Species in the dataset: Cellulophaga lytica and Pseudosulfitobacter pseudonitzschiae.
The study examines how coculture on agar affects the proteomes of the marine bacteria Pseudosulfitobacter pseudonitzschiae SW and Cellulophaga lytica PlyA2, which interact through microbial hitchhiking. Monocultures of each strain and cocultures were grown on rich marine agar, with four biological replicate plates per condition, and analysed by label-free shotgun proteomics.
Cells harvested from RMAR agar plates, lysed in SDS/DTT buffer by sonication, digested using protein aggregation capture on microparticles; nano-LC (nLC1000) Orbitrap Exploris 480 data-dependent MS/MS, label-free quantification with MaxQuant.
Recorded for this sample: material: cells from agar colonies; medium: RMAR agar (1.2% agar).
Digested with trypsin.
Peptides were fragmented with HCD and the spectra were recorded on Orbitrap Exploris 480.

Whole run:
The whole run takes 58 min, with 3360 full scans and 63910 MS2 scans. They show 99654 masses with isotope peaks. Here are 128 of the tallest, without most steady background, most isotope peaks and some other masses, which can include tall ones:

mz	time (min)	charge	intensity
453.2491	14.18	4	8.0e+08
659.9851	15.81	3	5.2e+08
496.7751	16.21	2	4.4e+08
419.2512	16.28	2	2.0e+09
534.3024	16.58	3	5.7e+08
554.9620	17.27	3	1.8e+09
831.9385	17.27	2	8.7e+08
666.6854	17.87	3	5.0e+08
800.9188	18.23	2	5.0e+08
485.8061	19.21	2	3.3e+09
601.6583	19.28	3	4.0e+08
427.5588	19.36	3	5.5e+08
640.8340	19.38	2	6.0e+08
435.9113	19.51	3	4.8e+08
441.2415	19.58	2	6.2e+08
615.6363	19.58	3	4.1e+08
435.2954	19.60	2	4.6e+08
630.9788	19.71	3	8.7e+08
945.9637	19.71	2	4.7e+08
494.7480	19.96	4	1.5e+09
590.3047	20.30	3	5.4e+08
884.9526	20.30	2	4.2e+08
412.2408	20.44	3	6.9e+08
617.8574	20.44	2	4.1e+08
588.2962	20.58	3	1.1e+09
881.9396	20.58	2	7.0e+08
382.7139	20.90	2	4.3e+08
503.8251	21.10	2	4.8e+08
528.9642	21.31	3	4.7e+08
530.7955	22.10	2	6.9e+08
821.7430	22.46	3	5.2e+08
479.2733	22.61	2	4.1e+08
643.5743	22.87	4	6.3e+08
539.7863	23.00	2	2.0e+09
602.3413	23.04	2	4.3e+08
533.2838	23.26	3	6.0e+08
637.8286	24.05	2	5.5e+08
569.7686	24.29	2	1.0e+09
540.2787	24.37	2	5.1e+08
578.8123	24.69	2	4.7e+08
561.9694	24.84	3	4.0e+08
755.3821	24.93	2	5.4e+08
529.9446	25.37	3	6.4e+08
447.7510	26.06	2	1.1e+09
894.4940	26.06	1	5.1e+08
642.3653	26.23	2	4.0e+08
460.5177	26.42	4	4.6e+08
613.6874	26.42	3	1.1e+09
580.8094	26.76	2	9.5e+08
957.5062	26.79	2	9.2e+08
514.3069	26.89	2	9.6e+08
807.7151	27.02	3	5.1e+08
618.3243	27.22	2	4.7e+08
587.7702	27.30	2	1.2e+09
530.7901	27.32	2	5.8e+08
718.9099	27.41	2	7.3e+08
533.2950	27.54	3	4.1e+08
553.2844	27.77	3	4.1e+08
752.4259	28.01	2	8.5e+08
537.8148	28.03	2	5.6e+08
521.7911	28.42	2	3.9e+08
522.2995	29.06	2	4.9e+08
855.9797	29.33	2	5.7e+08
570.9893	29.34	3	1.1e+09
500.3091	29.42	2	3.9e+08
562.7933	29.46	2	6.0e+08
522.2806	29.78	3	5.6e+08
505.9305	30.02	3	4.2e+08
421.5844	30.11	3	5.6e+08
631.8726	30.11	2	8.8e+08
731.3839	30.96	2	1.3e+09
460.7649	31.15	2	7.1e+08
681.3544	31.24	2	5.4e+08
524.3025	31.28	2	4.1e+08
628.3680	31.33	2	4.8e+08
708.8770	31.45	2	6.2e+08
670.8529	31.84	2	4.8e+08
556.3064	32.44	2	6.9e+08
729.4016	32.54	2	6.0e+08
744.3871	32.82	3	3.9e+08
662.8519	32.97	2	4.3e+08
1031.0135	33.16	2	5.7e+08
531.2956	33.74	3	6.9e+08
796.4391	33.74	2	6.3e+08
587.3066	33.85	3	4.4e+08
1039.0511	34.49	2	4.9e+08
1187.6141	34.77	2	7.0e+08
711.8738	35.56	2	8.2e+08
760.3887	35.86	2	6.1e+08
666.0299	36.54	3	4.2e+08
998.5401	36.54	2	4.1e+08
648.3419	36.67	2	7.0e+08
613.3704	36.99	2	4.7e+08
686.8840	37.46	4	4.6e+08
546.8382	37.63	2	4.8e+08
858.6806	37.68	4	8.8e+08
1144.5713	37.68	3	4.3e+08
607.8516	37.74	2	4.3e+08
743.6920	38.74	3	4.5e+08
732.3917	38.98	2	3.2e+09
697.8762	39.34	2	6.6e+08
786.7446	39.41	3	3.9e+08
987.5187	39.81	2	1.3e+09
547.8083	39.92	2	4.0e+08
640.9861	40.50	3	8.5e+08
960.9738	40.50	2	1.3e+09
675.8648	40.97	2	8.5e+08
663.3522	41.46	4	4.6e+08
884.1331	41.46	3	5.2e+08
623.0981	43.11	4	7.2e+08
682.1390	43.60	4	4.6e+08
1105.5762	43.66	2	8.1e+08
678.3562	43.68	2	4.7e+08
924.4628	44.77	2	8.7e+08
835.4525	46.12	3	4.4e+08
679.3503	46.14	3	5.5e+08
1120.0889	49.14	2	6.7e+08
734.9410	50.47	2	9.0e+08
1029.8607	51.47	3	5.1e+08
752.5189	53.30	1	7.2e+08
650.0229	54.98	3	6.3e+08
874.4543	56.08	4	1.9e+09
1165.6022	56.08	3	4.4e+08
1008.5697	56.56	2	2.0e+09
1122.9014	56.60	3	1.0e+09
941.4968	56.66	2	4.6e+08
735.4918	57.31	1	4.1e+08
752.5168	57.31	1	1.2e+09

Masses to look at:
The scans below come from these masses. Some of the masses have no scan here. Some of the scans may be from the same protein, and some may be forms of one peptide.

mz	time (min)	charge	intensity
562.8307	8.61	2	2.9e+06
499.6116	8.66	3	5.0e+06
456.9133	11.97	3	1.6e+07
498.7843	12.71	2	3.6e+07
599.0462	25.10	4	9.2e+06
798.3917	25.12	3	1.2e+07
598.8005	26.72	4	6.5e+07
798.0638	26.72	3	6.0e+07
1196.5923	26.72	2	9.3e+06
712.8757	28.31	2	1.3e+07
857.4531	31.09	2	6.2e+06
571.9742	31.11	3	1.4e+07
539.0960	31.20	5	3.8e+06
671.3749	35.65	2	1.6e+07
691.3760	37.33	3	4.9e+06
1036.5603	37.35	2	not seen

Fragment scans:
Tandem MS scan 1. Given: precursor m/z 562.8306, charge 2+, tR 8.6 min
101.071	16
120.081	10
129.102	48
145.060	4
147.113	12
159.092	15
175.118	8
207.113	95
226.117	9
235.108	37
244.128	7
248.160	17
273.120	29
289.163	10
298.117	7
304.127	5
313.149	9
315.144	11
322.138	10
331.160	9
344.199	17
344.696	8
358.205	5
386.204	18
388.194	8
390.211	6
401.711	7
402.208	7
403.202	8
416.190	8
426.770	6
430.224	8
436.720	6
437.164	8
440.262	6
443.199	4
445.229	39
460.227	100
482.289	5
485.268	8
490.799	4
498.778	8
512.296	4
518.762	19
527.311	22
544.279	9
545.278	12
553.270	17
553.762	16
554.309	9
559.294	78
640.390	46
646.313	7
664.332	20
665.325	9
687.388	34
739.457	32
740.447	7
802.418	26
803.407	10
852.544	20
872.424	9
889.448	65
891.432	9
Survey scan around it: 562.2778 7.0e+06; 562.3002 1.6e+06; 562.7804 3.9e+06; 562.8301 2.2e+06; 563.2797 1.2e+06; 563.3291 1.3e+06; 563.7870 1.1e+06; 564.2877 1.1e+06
Peaks accounted for:
m/z 101.071: immonium Q
m/z 129.102: y1-H2O
m/z 145.060: b2
m/z 147.113: y1
m/z 273.120: b3
m/z 386.204: b4
m/z 426.770: y7++
m/z 482.289: y8-NH3++
m/z 485.268: b5
m/z 490.799: y8++
m/z 527.311: y4
m/z 640.390: y5
m/z 739.457: y6
m/z 852.544: y7
Proposed sequence: SGQLVLSHRK 0.99

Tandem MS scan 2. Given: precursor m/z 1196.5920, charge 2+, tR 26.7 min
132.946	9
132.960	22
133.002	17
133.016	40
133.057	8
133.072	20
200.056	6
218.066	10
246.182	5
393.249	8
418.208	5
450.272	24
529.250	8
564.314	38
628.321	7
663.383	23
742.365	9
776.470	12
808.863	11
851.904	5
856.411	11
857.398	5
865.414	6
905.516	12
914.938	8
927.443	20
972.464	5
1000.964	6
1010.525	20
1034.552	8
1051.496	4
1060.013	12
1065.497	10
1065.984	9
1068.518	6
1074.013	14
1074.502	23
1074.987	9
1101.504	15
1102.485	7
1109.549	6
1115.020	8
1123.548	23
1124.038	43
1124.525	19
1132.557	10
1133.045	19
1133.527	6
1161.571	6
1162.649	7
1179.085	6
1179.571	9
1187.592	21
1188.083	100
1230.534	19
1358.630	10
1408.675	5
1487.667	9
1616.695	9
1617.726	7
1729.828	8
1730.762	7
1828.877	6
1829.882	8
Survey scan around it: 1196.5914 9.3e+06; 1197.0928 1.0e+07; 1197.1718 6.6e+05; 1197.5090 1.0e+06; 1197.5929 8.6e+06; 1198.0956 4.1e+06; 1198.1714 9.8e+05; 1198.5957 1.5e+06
Peaks accounted for:
m/z 246.182: y2
m/z 393.249: y3
m/z 418.208: int VNGF
m/z 450.272: y4
m/z 529.250: b4
m/z 564.314: y5
m/z 628.321: b5
m/z 663.383: y6
m/z 742.365: b6
m/z 776.470: y7
m/z 808.863: b13++
m/z 856.411: b7
m/z 865.414: b14++
m/z 905.516: y8
m/z 914.938: b15++
m/z 927.443: b8
m/z 1010.525: y17++
m/z 1034.552: y9
m/z 1065.497: b18-NH3++
m/z 1074.013: b18++
m/z 1101.504: b9
m/z 1115.020: b19-NH3++
m/z 1123.548: b19++
m/z 1162.649: y10
m/z 1187.592: prec-H2O++
m/z 1188.083: prec-NH3++
m/z 1230.534: b10
m/z 1358.630: b11
m/z 1487.667: b12
m/z 1616.695: b13
m/z 1729.828: b14
m/z 1828.877: b15
m/z 1829.882: b15 isotope
Proposed sequence: AWDRVNNAC[+71.0371]EKEEIVNGFVK 0.90

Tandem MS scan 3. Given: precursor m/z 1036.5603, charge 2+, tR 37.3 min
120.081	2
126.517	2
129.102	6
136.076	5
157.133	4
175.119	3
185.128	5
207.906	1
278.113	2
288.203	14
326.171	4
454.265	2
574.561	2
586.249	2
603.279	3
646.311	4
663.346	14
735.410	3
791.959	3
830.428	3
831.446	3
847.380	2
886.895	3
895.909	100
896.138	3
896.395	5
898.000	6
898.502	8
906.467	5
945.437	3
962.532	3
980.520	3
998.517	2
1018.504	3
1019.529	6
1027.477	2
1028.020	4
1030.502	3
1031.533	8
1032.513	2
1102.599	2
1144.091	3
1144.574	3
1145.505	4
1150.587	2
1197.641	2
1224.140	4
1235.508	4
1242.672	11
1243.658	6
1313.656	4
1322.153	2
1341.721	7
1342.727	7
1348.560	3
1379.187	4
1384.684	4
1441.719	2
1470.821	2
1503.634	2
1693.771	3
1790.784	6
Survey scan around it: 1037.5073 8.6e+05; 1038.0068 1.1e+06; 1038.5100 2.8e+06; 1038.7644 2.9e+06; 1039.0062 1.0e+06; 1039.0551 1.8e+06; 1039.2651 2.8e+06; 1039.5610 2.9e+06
Peaks accounted for:
m/z 136.076: immonium Y
m/z 175.119: y1
m/z 278.113: b2
m/z 288.203: y2
m/z 586.249: b5-NH3
m/z 603.279: b5
m/z 735.410: y13++
m/z 791.959: y14++
m/z 830.428: b7
m/z 898.000: y16++
m/z 898.502: y16++ isotope
m/z 1242.672: y11
m/z 1341.721: y12
m/z 1342.727: y12 isotope
Proposed sequence: YNPDLKVGDNVEVLIDIR 0.90

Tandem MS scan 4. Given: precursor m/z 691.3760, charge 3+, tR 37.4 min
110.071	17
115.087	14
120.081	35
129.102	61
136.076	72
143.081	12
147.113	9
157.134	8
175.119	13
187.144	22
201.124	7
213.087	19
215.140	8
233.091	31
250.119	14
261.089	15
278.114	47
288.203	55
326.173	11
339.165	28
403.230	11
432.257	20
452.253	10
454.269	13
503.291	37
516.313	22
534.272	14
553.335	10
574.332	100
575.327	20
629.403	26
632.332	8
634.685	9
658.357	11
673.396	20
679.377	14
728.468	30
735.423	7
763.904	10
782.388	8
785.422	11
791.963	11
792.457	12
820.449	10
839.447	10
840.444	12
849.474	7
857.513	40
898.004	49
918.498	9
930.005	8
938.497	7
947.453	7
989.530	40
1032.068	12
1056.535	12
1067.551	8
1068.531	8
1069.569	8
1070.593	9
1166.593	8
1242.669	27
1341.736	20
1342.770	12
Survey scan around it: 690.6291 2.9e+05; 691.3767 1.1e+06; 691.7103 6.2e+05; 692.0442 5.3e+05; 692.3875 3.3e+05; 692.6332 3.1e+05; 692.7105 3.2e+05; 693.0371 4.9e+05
The same neutral mass as scan 3, at another charge and at about the same time. Recurring here: that scan's b2, y1, y2, y11, y12, y13++, y14++ and y16++.
Peaks accounted for:
m/z 136.076: immonium Y
m/z 175.119: y1
m/z 250.119: a2
m/z 261.089: b2-NH3
m/z 278.114: b2
m/z 288.203: y2
m/z 326.173: int PDL
m/z 403.230: y3
m/z 454.269: int PDLK
m/z 516.313: y4
m/z 553.335: int PDLKV
m/z 629.403: y5
m/z 728.468: y6
m/z 735.423: y13++
m/z 791.963: y14++
m/z 849.474: y15++
m/z 857.513: y7
m/z 898.004: y16++
m/z 1242.669: y11
m/z 1341.736: y12
Proposed sequence: YNPDLKVGDNVEVLIDIR 0.99

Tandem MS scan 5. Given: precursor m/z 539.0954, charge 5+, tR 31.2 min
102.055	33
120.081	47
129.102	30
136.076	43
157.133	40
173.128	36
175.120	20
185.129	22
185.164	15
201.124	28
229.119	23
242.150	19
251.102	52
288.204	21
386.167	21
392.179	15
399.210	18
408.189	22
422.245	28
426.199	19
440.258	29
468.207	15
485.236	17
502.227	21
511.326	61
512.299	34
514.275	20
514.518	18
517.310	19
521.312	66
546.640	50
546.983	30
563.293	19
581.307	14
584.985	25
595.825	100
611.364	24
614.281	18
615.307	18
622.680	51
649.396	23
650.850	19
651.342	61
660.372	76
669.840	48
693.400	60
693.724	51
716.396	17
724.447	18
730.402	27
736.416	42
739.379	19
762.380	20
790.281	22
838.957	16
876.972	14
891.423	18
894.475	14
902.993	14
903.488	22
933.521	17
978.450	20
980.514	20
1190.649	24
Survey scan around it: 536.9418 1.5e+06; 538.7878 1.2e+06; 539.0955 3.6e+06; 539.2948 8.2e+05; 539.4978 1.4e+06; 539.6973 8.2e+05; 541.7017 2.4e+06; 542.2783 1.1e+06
Peaks accounted for:
m/z 102.055: immonium E
m/z 129.102: a2
m/z 175.120: y1
m/z 242.150: y6+++
m/z 386.167: b4
m/z 399.210: y3
m/z 468.207: b5-NH3
m/z 485.236: b5
m/z 512.299: y4
m/z 546.640: y14+++
m/z 584.985: y15+++
m/z 611.364: y5
m/z 614.281: b6
m/z 622.680: y16+++
m/z 660.372: y17+++
m/z 693.400: y18+++
m/z 724.447: y6
m/z 736.416: y19+++
m/z 876.972: y15++
m/z 933.521: y16++
m/z 1190.649: b22++
Proposed sequence: VGDNVEVLIDIREDKSGQLVLSHR 0.99

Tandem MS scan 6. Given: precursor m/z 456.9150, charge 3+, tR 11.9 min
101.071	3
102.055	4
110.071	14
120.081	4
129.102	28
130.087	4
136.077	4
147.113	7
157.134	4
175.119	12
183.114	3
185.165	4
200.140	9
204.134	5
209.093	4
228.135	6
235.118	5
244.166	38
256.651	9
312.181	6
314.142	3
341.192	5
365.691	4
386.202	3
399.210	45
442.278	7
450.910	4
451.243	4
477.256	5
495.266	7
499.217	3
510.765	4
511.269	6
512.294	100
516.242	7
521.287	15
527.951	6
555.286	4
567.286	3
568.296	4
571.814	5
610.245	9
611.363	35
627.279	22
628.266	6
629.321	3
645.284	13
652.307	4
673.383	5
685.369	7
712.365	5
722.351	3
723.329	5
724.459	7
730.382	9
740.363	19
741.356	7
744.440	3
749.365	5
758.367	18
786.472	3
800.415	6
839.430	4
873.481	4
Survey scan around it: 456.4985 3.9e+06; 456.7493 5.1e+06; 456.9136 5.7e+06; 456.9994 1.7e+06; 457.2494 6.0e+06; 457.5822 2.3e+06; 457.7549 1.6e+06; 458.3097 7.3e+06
Compared with scan 5, the neutral mass is about 1322.72 Da lighter. Shared peaks include scan 5's y1, y3, y4 and y5.
Peaks accounted for:
m/z 101.071: immonium Q
m/z 102.055: a1
m/z 110.071: immonium H
m/z 175.119: y1
m/z 256.651: y4++
m/z 312.181: y2
m/z 314.142: b6-H2O++
m/z 386.202: int SGQL
m/z 399.210: y3
m/z 450.910: prec-H2O+++
m/z 451.243: prec-H2O+++ isotope
m/z 477.256: b9-NH3++
m/z 495.266: y4-NH3
m/z 499.217: b5-H2O
m/z 512.294: y4
m/z 611.363: y5
m/z 627.279: b6-H2O
m/z 645.284: b6
m/z 740.363: b7-H2O
m/z 758.367: b7
m/z 839.430: b8-H2O
Proposed sequence: EDKSGQLVLSHR 0.99

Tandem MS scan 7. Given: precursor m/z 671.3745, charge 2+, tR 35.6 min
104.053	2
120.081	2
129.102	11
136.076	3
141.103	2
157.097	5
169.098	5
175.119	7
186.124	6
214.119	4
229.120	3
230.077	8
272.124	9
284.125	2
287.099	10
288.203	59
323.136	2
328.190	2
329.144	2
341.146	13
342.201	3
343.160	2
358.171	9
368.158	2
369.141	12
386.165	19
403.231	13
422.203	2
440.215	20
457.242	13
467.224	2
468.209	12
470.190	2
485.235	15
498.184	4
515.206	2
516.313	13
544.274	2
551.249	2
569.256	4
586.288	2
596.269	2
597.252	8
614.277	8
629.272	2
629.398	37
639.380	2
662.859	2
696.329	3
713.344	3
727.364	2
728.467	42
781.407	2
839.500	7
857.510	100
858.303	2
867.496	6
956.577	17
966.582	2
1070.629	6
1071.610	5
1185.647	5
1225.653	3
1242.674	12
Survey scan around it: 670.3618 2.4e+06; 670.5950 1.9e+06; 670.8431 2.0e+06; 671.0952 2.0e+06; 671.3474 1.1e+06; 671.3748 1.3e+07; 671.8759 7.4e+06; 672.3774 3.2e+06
Relative to scan 3, the neutral mass is about 730.37 Da lighter. The peaks in common include that scan's y1, y2 and y11.
Peaks accounted for:
m/z 129.102: a2
m/z 157.097: b2
m/z 175.119: y1
m/z 186.124: int NV-CO
m/z 214.119: int NV
m/z 229.120: int VE
m/z 230.077: int DN
m/z 272.124: b3
m/z 287.099: int GDN
m/z 288.203: y2
m/z 328.190: int VEV
m/z 329.144: int DNV
m/z 342.201: int EVL
m/z 343.160: int NVE
m/z 358.171: a4
m/z 368.158: b4-H2O
m/z 369.141: b4-NH3
m/z 386.165: b4
m/z 403.231: y3
m/z 457.242: a5
m/z 467.224: b5-H2O
m/z 468.209: b5-NH3
m/z 485.235: b5
m/z 516.313: y4
m/z 586.288: a6
m/z 596.269: b6-H2O
m/z 597.252: b6-NH3
m/z 614.277: b6
m/z 629.398: y5
m/z 662.859: prec-NH3++
m/z 713.344: b7
m/z 728.467: y6
m/z 839.500: y7-H2O
m/z 857.510: y7
m/z 956.577: y8
m/z 1070.629: y9
m/z 1185.647: y10
m/z 1225.653: y11-NH3
m/z 1242.674: y11
Proposed sequence: VGDNVEVLIDIR 0.99

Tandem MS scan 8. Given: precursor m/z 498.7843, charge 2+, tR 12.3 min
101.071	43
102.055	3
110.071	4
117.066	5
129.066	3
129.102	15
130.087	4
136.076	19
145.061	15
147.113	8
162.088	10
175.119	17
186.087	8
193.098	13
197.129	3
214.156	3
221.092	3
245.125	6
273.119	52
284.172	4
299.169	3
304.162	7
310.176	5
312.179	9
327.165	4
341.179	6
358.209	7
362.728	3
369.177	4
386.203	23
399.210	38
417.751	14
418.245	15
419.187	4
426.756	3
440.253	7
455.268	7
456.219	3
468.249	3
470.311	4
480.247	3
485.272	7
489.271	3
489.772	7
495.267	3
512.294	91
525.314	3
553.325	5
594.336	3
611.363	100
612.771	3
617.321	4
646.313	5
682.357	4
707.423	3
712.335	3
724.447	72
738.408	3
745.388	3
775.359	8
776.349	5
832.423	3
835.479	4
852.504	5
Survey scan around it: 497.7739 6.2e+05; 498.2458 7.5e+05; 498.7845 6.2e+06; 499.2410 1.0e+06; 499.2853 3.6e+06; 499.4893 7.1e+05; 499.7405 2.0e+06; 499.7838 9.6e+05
Against scan 1, this peptide measures about 128.09 Da lighter. Recurring here: scan 1's b2, b3, b4 and b5. Moved by the same mass, divided by the ion's charge: scan 1's y4 to 399.210 (y3 here), y5 to 512.294 (y4 here), y6 to 611.363 (y5 here), y7 to 724.447 (y6 here), y7++ to 362.728 (y6++ here).
Peaks accounted for:
m/z 101.071: immonium Q
m/z 110.071: immonium H
m/z 117.066: a2
m/z 145.061: b2
m/z 175.119: y1
m/z 186.087: int GQ
m/z 245.125: a3
m/z 273.119: b3
m/z 299.169: int GQL
m/z 312.179: y2
m/z 358.209: a4
m/z 362.728: y6++
m/z 369.177: b4-NH3
m/z 386.203: b4
m/z 399.210: y3
m/z 417.751: y7-H2O++
m/z 418.245: y7-NH3++
m/z 426.756: y7++
m/z 455.268: y8++
m/z 468.249: b5-NH3
m/z 485.272: b5
m/z 495.267: y4-NH3
m/z 512.294: y4
m/z 594.336: y5-NH3
m/z 611.363: y5
m/z 707.423: y6-NH3
m/z 724.447: y6
m/z 835.479: y7-NH3
m/z 852.504: y7
Proposed sequence: SGQLVLSHR 0.99

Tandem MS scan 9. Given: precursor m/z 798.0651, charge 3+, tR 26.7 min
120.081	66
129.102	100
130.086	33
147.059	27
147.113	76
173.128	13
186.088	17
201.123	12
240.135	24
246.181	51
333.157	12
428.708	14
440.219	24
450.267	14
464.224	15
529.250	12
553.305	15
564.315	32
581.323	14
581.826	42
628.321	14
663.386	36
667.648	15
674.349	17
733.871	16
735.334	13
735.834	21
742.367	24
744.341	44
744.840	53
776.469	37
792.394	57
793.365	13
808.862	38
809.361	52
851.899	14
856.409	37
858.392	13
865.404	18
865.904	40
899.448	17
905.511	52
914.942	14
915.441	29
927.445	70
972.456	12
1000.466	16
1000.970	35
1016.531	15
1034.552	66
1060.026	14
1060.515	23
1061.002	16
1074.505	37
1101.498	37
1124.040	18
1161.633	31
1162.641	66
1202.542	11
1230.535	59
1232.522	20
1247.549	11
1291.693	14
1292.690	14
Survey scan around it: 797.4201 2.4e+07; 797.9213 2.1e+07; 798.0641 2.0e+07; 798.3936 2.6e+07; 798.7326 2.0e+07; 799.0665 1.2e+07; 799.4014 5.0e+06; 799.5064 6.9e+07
Same neutral mass as scan 2, at another charge and at about the same time. Recurring here: scan 2's y2, y4, y5, y6, y7, y8, y9 and y10.
Peaks accounted for:
m/z 120.081: immonium F
m/z 129.102: y1-H2O
m/z 130.086: y1-NH3
m/z 147.113: y1
m/z 186.088: int NA
m/z 246.181: y2
m/z 428.708: b7++
m/z 450.267: y4
m/z 464.224: b8++
m/z 529.250: b4
m/z 564.315: y5
m/z 581.826: y10++
m/z 628.321: b5
m/z 663.386: y6
m/z 735.334: b12-H2O++
m/z 735.834: b12-NH3++
m/z 742.367: b6
m/z 744.341: b12++
m/z 744.840: b12++ isotope
m/z 776.469: y7
m/z 792.394: prec-NH3+++
m/z 808.862: b13++
m/z 809.361: b13++ isotope
m/z 856.409: b7
m/z 865.404: b14++
m/z 899.448: a8
m/z 905.511: y8
m/z 914.942: b15++
m/z 915.441: b15++ isotope
m/z 927.445: b8
m/z 1000.466: b17++
m/z 1000.970: b17++ isotope
m/z 1034.552: y9
m/z 1101.498: b9
m/z 1162.641: y10
m/z 1202.542: a10
m/z 1230.535: b10
m/z 1291.693: y11
m/z 1292.690: y11 isotope
Proposed sequence: AWDRVNNAC[+71.0371]EKEEIVNGFVK 0.90

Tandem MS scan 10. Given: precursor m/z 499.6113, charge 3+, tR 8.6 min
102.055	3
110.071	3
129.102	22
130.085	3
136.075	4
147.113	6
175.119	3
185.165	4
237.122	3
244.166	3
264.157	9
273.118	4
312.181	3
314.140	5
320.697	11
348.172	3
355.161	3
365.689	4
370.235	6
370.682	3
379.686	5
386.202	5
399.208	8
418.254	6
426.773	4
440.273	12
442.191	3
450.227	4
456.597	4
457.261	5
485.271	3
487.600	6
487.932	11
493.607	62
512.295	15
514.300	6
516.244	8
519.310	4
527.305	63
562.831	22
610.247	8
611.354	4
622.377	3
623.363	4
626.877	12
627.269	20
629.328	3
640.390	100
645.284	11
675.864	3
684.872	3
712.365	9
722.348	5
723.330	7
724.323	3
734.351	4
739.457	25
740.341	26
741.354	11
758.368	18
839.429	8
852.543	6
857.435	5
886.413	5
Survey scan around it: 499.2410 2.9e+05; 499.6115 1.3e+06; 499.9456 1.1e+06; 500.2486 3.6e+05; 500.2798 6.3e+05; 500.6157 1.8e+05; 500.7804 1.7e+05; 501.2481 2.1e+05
Relative to scan 6, this peptide measures about 128.09 Da heavier. Recurring here: scan 6's b6 and b7. Moved by the same mass, divided by the ion's charge: scan 6's y2 to 440.273 (y3 here), y3 to 527.305 (y4 here), y4 to 640.390 (y5 here), y4++ to 320.697 (y5++ here), y5 to 739.457 (y6 here).
Peaks accounted for:
m/z 102.055: a1
m/z 110.071: immonium H
m/z 129.102: y1-H2O
m/z 130.085: y1-NH3
m/z 147.113: y1
m/z 264.157: y4++
m/z 273.118: int SGQ
m/z 312.181: y5-NH3++
m/z 314.140: b6-H2O++
m/z 320.697: y5++
m/z 355.161: b3-H2O
m/z 370.235: y6++
m/z 370.682: b7-H2O++
m/z 379.686: b7++
m/z 386.202: int SGQL
m/z 418.254: y11+++
m/z 426.773: y7++
m/z 440.273: y3
m/z 442.191: b4-H2O
m/z 456.597: y12+++
m/z 493.607: prec-H2O+++
m/z 519.310: y9++
m/z 527.305: y4
m/z 562.831: y10++
m/z 622.377: y5-H2O
m/z 623.363: y5-NH3
m/z 626.877: y11++
m/z 627.269: b6-H2O
m/z 640.390: y5
m/z 645.284: b6
m/z 675.864: b12++
m/z 739.457: y6
m/z 758.368: b7
m/z 839.429: b8-H2O
m/z 852.543: y7
m/z 857.435: b8
Proposed sequence: EDKSGQLVLSHRK 0.99

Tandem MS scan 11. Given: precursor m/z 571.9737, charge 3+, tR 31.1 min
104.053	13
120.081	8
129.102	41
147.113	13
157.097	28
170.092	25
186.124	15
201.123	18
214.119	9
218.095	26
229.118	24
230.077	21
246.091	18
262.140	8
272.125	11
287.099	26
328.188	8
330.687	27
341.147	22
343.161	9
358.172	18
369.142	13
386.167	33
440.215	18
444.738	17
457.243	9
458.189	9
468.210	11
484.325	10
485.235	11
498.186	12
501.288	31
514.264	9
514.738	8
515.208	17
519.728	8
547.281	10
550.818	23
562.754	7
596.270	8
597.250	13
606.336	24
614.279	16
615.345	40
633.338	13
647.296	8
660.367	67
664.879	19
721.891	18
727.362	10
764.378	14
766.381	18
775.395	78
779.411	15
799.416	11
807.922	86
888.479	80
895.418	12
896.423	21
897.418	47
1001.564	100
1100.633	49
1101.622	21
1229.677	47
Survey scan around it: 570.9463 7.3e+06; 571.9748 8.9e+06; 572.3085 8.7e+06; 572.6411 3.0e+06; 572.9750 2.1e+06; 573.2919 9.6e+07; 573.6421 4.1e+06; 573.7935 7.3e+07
Against scan 7, the neutral mass is about 372.16 Da heavier. Shared peaks include that scan's b2, b3, b4, b5 and b6. Shifted by that mass: scan 7's y1 to 547.281 (y4 here), y2 to 660.367 (y5 here), y3 to 775.395 (y6 here), y4 to 888.479 (y7 here), y5 to 1001.564 (y8 here).
Peaks accounted for:
m/z 129.102: a2
m/z 147.113: y1
m/z 157.097: b2
m/z 186.124: int NV-CO
m/z 201.123: int VE-CO
m/z 214.119: int NV
m/z 229.118: int VE
m/z 230.077: int DN
m/z 262.140: y2
m/z 272.125: b3
m/z 287.099: int GDN
m/z 328.188: int VEV
m/z 330.687: y5++
m/z 343.161: int NVE
m/z 358.172: a4
m/z 369.142: b4-NH3
m/z 386.167: b4
m/z 444.738: y7++
m/z 457.243: a5
m/z 458.189: int DNVE
m/z 468.210: b5-NH3
m/z 485.235: b5
m/z 501.288: y8++
m/z 514.264: int DIRE
m/z 547.281: y4
m/z 550.818: y9++
m/z 596.270: b6-H2O
m/z 597.250: b6-NH3
m/z 606.336: y10-H2O++
m/z 614.279: b6
m/z 615.345: y10++
m/z 660.367: y5
m/z 664.879: y11++
m/z 721.891: y12++
m/z 775.395: y6
m/z 779.411: y13++
m/z 799.416: y14-NH3++
m/z 807.922: y14++
m/z 888.479: y7
m/z 1001.564: y8
m/z 1100.633: y9
m/z 1229.677: y10
Proposed sequence: VGDNVEVLIDIREDK 0.99

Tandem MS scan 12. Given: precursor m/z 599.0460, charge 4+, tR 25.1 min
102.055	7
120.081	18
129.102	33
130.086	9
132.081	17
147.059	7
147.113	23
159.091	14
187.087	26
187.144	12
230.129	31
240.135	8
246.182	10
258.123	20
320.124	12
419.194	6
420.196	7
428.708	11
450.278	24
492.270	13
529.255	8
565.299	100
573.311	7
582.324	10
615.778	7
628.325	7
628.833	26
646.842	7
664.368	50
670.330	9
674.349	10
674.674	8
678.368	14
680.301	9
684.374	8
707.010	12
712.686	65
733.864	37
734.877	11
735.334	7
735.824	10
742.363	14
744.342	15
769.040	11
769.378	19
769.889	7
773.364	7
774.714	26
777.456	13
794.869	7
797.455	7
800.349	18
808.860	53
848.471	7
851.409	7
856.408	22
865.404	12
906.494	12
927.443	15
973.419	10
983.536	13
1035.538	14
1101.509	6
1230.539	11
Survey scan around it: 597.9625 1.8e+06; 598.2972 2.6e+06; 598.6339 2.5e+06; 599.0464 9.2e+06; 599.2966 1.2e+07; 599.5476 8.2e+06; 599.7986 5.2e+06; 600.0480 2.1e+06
Relative to scan 9, this peptide measures about 0.98 Da heavier. The peaks in common include that scan's b8, b10, b12++, b13++, b14++, y1, y2 and y4. Moved by the same mass: scan 9's y5 to 565.299, y6 to 664.368, y7 to 777.456, y8 to 906.494, y9 to 1035.538.
Peaks accounted for:
m/z 102.055: immonium E
m/z 120.081: immonium F
m/z 129.102: y1-H2O
m/z 130.086: y1-NH3
m/z 147.113: y1
m/z 159.091: immonium W
m/z 230.129: a2
m/z 246.182: y2
m/z 258.123: b2
m/z 320.124: int N[+0.9840]GF
m/z 419.194: int VN[+0.9840]GF
m/z 420.196: b7-NH3++
m/z 428.708: b7++
m/z 450.278: y4
m/z 529.255: b4
m/z 565.299: y5
m/z 573.311: y10-H2O++
m/z 582.324: y10++
m/z 615.778: b10++
m/z 628.325: b5
m/z 646.842: y11++
m/z 664.368: y6
m/z 674.349: y17+++
m/z 712.686: y18+++
m/z 733.864: y12++
m/z 735.334: b12-H2O++
m/z 735.824: b12-NH3++
m/z 742.363: b6
m/z 744.342: b12++
m/z 769.378: y13++
m/z 774.714: y19+++
m/z 777.456: y7
m/z 800.349: b13-NH3++
m/z 808.860: b13++
m/z 856.408: b7
m/z 865.404: b14++
m/z 906.494: y8
m/z 927.443: b8
m/z 1035.538: y9
m/z 1230.539: b10
Proposed sequence: AWDRVNNAC[+71.0371]EKEEIVN[+0.9840]GFVK 0.90

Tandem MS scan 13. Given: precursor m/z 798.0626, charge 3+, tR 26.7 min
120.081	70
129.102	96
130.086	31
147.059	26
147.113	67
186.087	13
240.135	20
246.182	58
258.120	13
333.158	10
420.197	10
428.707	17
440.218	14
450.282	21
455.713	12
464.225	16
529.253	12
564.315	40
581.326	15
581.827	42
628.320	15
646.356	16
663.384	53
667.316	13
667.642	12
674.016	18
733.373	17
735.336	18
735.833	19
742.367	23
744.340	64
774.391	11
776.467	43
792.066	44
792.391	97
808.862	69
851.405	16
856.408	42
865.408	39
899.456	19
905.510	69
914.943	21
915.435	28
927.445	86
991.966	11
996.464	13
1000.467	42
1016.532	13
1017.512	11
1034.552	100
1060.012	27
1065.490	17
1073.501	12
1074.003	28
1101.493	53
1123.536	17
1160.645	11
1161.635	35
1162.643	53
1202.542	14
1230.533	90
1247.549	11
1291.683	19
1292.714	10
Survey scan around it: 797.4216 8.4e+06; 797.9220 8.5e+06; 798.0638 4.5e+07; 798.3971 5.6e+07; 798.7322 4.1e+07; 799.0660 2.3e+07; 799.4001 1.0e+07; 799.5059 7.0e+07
The same neutral mass as scan 2, at another charge and at about the same time. Shared peaks include that scan's b19++, y2, y5, y6, y7, y8, y9 and y10.
Peaks accounted for:
m/z 120.081: immonium F
m/z 129.102: y1-H2O
m/z 130.086: y1-NH3
m/z 147.113: y1
m/z 186.087: int NA
m/z 246.182: y2
m/z 420.197: b7-NH3++
m/z 428.707: b7++
m/z 455.713: b8-NH3++
m/z 464.225: b8++
m/z 529.253: b4
m/z 564.315: y5
m/z 581.827: y10++
m/z 628.320: b5
m/z 663.384: y6
m/z 674.016: y17+++
m/z 733.373: y12++
m/z 735.336: b12-H2O++
m/z 735.833: b12-H2O++ isotope
m/z 742.367: b6
m/z 744.340: b12++
m/z 776.467: y7
m/z 792.066: prec-H2O+++
m/z 792.391: prec-NH3+++
m/z 808.862: b13++
m/z 856.408: b7
m/z 865.408: b14++
m/z 905.510: y8
m/z 914.943: b15++
m/z 927.445: b8
m/z 1000.467: b17++
m/z 1034.552: y9
m/z 1065.490: b18-NH3++
m/z 1073.501: a9
m/z 1074.003: b18++
m/z 1101.493: b9
m/z 1123.536: b19++
m/z 1162.643: y10
m/z 1202.542: a10
m/z 1230.533: b10
m/z 1291.683: y11
Proposed sequence: AWDRVNNAC[+71.0371]EKEEIVNGFVK 0.90

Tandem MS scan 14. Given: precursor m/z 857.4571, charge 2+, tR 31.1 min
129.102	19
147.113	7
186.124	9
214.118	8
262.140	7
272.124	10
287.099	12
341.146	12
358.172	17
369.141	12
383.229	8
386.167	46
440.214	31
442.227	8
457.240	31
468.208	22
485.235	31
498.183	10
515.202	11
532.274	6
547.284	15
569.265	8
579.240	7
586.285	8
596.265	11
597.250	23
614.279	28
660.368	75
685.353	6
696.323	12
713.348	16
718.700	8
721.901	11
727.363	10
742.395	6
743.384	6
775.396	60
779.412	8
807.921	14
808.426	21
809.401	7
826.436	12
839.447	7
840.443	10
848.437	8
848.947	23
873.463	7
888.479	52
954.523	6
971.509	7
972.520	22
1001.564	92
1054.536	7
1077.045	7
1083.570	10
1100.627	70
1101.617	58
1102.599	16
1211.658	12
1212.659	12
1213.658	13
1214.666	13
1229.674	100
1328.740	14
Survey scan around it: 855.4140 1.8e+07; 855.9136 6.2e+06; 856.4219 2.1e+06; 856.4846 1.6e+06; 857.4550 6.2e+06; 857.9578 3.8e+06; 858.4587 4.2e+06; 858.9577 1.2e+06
Same neutral mass as scan 11, at another charge and at about the same time. Recurring here: scan 11's y6, y7, y8, y9, y10, y12++, y13++ and y14++.
Peaks accounted for:
m/z 129.102: a2
m/z 147.113: y1
m/z 186.124: int NV-CO
m/z 214.118: int NV
m/z 262.140: y2
m/z 272.124: b3
m/z 287.099: int GDN
m/z 358.172: a4
m/z 369.141: b4-NH3
m/z 386.167: b4
m/z 442.227: int NVEV
m/z 457.240: a5
m/z 468.208: b5-NH3
m/z 485.235: b5
m/z 547.284: y4
m/z 586.285: a6
m/z 596.265: b6-H2O
m/z 597.250: b6-NH3
m/z 614.279: b6
m/z 660.368: y5
m/z 685.353: a7
m/z 696.323: b7-NH3
m/z 713.348: b7
m/z 721.901: y12++
m/z 775.396: y6
m/z 779.412: y13++
m/z 807.921: y14++
m/z 808.426: b8-H2O
m/z 809.401: b8-NH3
m/z 826.436: b8
m/z 848.947: prec-NH3++
m/z 888.479: y7
m/z 1001.564: y8
m/z 1054.536: b10
m/z 1100.627: y9
m/z 1211.658: y10-H2O
m/z 1212.659: y10-H2O isotope
m/z 1213.658: y10-H2O 2nd isotope
m/z 1214.666: y10-H2O 3rd isotope
m/z 1229.674: y10
m/z 1328.740: y11
Proposed sequence: VGDNVEVLIDIREDK 0.99

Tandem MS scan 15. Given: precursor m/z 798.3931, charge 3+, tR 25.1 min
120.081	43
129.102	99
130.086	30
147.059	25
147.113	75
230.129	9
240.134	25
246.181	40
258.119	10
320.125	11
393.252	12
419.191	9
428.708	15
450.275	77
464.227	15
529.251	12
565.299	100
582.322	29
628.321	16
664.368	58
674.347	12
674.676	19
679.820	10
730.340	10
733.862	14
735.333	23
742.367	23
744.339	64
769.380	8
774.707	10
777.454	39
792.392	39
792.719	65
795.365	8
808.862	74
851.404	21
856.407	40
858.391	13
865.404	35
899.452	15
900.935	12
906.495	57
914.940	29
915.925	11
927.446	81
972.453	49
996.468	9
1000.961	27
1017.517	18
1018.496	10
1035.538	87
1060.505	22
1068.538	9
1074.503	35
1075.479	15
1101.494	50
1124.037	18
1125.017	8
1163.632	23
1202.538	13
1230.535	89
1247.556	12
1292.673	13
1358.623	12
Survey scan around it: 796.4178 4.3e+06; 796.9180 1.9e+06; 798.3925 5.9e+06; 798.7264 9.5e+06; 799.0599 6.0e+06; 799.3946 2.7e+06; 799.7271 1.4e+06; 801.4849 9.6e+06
The same neutral mass as scan 12, at another charge and at about the same time. Shared peaks include scan 12's y6, y7, y8, y9, y10++, y12++, y13++ and y17+++.
Peaks accounted for:
m/z 120.081: immonium F
m/z 129.102: y1-H2O
m/z 130.086: y1-NH3
m/z 147.113: y1
m/z 230.129: a2
m/z 246.181: y2
m/z 320.125: int N[+0.9840]GF
m/z 393.252: y3
m/z 419.191: int VN[+0.9840]GF
m/z 428.708: b7++
m/z 450.275: y4
m/z 464.227: b8++
m/z 529.251: b4
m/z 565.299: y5
m/z 582.322: y10++
m/z 628.321: b5
m/z 664.368: y6
m/z 674.347: y17+++
m/z 674.676: y17+++ isotope
m/z 679.820: b11++
m/z 733.862: y12++
m/z 735.333: b12-H2O++
m/z 742.367: b6
m/z 744.339: b12++
m/z 769.380: y13++
m/z 777.454: y7
m/z 792.392: prec-H2O+++
m/z 792.719: prec-NH3+++
m/z 808.862: b13++
m/z 856.407: b7
m/z 865.404: b14++
m/z 899.452: a8
m/z 906.495: y8
m/z 914.940: b15++
m/z 927.446: b8
m/z 972.453: b16++
m/z 1000.961: b17++
m/z 1017.517: y9-H2O
m/z 1035.538: y9
m/z 1068.538: y18++
m/z 1074.503: b18++
m/z 1101.494: b9
m/z 1124.037: b19++
m/z 1163.632: y10
m/z 1202.538: a10
m/z 1230.535: b10
m/z 1292.673: y11
m/z 1358.623: b11
Proposed sequence: AWDRVNNAC[+71.0371]EKEEIVN[+0.9840]GFVK 0.90

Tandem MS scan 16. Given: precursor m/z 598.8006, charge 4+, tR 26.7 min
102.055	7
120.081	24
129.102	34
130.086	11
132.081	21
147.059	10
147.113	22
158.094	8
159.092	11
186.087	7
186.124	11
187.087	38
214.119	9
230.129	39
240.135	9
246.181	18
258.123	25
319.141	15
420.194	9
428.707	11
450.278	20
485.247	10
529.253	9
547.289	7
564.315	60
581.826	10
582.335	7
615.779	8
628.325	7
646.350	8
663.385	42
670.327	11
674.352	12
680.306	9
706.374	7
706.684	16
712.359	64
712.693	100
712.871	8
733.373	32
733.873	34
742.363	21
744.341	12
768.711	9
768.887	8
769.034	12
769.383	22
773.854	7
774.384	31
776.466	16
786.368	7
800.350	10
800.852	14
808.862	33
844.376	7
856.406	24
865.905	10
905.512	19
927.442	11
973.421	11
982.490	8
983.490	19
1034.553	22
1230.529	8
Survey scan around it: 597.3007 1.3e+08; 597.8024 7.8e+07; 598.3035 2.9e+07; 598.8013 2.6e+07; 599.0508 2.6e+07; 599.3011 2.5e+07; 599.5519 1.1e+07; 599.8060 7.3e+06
Same neutral mass as scan 9, in a different charge state and at about the same time. Shared peaks include scan 9's y1, y2, y5, y6, y7, y8, y9 and y10++.
Peaks accounted for:
m/z 102.055: immonium E
m/z 120.081: immonium F
m/z 129.102: y1-H2O
m/z 130.086: y1-NH3
m/z 147.113: y1
m/z 158.094: int NA-CO
m/z 159.092: immonium W
m/z 186.087: int NA
m/z 186.124: int VN-CO
m/z 214.119: int VN
m/z 230.129: a2
m/z 246.181: y2
m/z 258.123: b2
m/z 319.141: int NGF
m/z 420.194: b7-NH3++
m/z 428.707: b7++
m/z 485.247: int DRVN
m/z 529.253: b4
m/z 547.289: y5-NH3
m/z 564.315: y5
m/z 581.826: y10++
m/z 628.325: b5
m/z 646.350: y11++
m/z 663.385: y6
m/z 712.359: y18+++
m/z 712.693: y18+++ isotope
m/z 733.373: y12++
m/z 733.873: y12++ isotope
m/z 742.363: b6
m/z 744.341: b12++
m/z 768.887: y13++
m/z 774.384: y19+++
m/z 776.466: y7
m/z 800.350: b13-NH3++
m/z 800.852: b13-NH3++ isotope
m/z 808.862: b13++
m/z 856.406: b7
m/z 905.512: y8
m/z 927.442: b8
m/z 1034.553: y9
m/z 1230.529: b10
Proposed sequence: AWDRVNNAC[+71.0371]EKEEIVNGFVK 0.90

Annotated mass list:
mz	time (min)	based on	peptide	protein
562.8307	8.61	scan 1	SGQLVLSHRK	Small ribosomal subunit protein bS1 (F0RGI8)
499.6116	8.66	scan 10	EDKSGQLVLSHRK	Small ribosomal subunit protein bS1 (F0RGI8)
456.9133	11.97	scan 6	EDKSGQLVLSHR	Small ribosomal subunit protein bS1 (F0RGI8)
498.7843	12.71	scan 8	SGQLVLSHR	Small ribosomal subunit protein bS1 (F0RGI8)
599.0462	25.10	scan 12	AWDRVNNAC[+71.0371]EKEEIVN[+0.9840]GFVK	Small ribosomal subunit protein bS1 (F0RGI8)
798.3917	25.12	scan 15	AWDRVNNAC[+71.0371]EKEEIVN[+0.9840]GFVK	Small ribosomal subunit protein bS1 (F0RGI8)
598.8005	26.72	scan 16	AWDRVNNAC[+71.0371]EKEEIVNGFVK	Small ribosomal subunit protein bS1 (F0RGI8)
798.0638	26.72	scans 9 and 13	AWDRVNNAC[+71.0371]EKEEIVNGFVK	Small ribosomal subunit protein bS1 (F0RGI8)
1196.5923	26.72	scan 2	AWDRVNNAC[+71.0371]EKEEIVNGFVK	Small ribosomal subunit protein bS1 (F0RGI8)
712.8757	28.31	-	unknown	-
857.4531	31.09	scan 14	VGDNVEVLIDIREDK	Small ribosomal subunit protein bS1 (F0RGI8)
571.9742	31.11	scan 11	VGDNVEVLIDIREDK	Small ribosomal subunit protein bS1 (F0RGI8)
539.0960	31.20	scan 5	VGDNVEVLIDIREDKSGQLVLSHR	Small ribosomal subunit protein bS1 (F0RGI8)
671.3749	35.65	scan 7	VGDNVEVLIDIR	Small ribosomal subunit protein bS1 (F0RGI8)
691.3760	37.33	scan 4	YNPDLKVGDNVEVLIDIR	Small ribosomal subunit protein bS1 (F0RGI8)
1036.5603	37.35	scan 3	YNPDLKVGDNVEVLIDIR	Small ribosomal subunit protein bS1 (F0RGI8)

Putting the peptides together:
- Scans 1, 2, 3, 4, 5, 6, 7, 8, 9, 10, 11, 12, 13, 14, 15 and 16: 9 peptides of Small ribosomal subunit protein bS1 (Celly_0178, F0RGI8). These scans cover residues 103-133 and 139-158 of its 610 residues.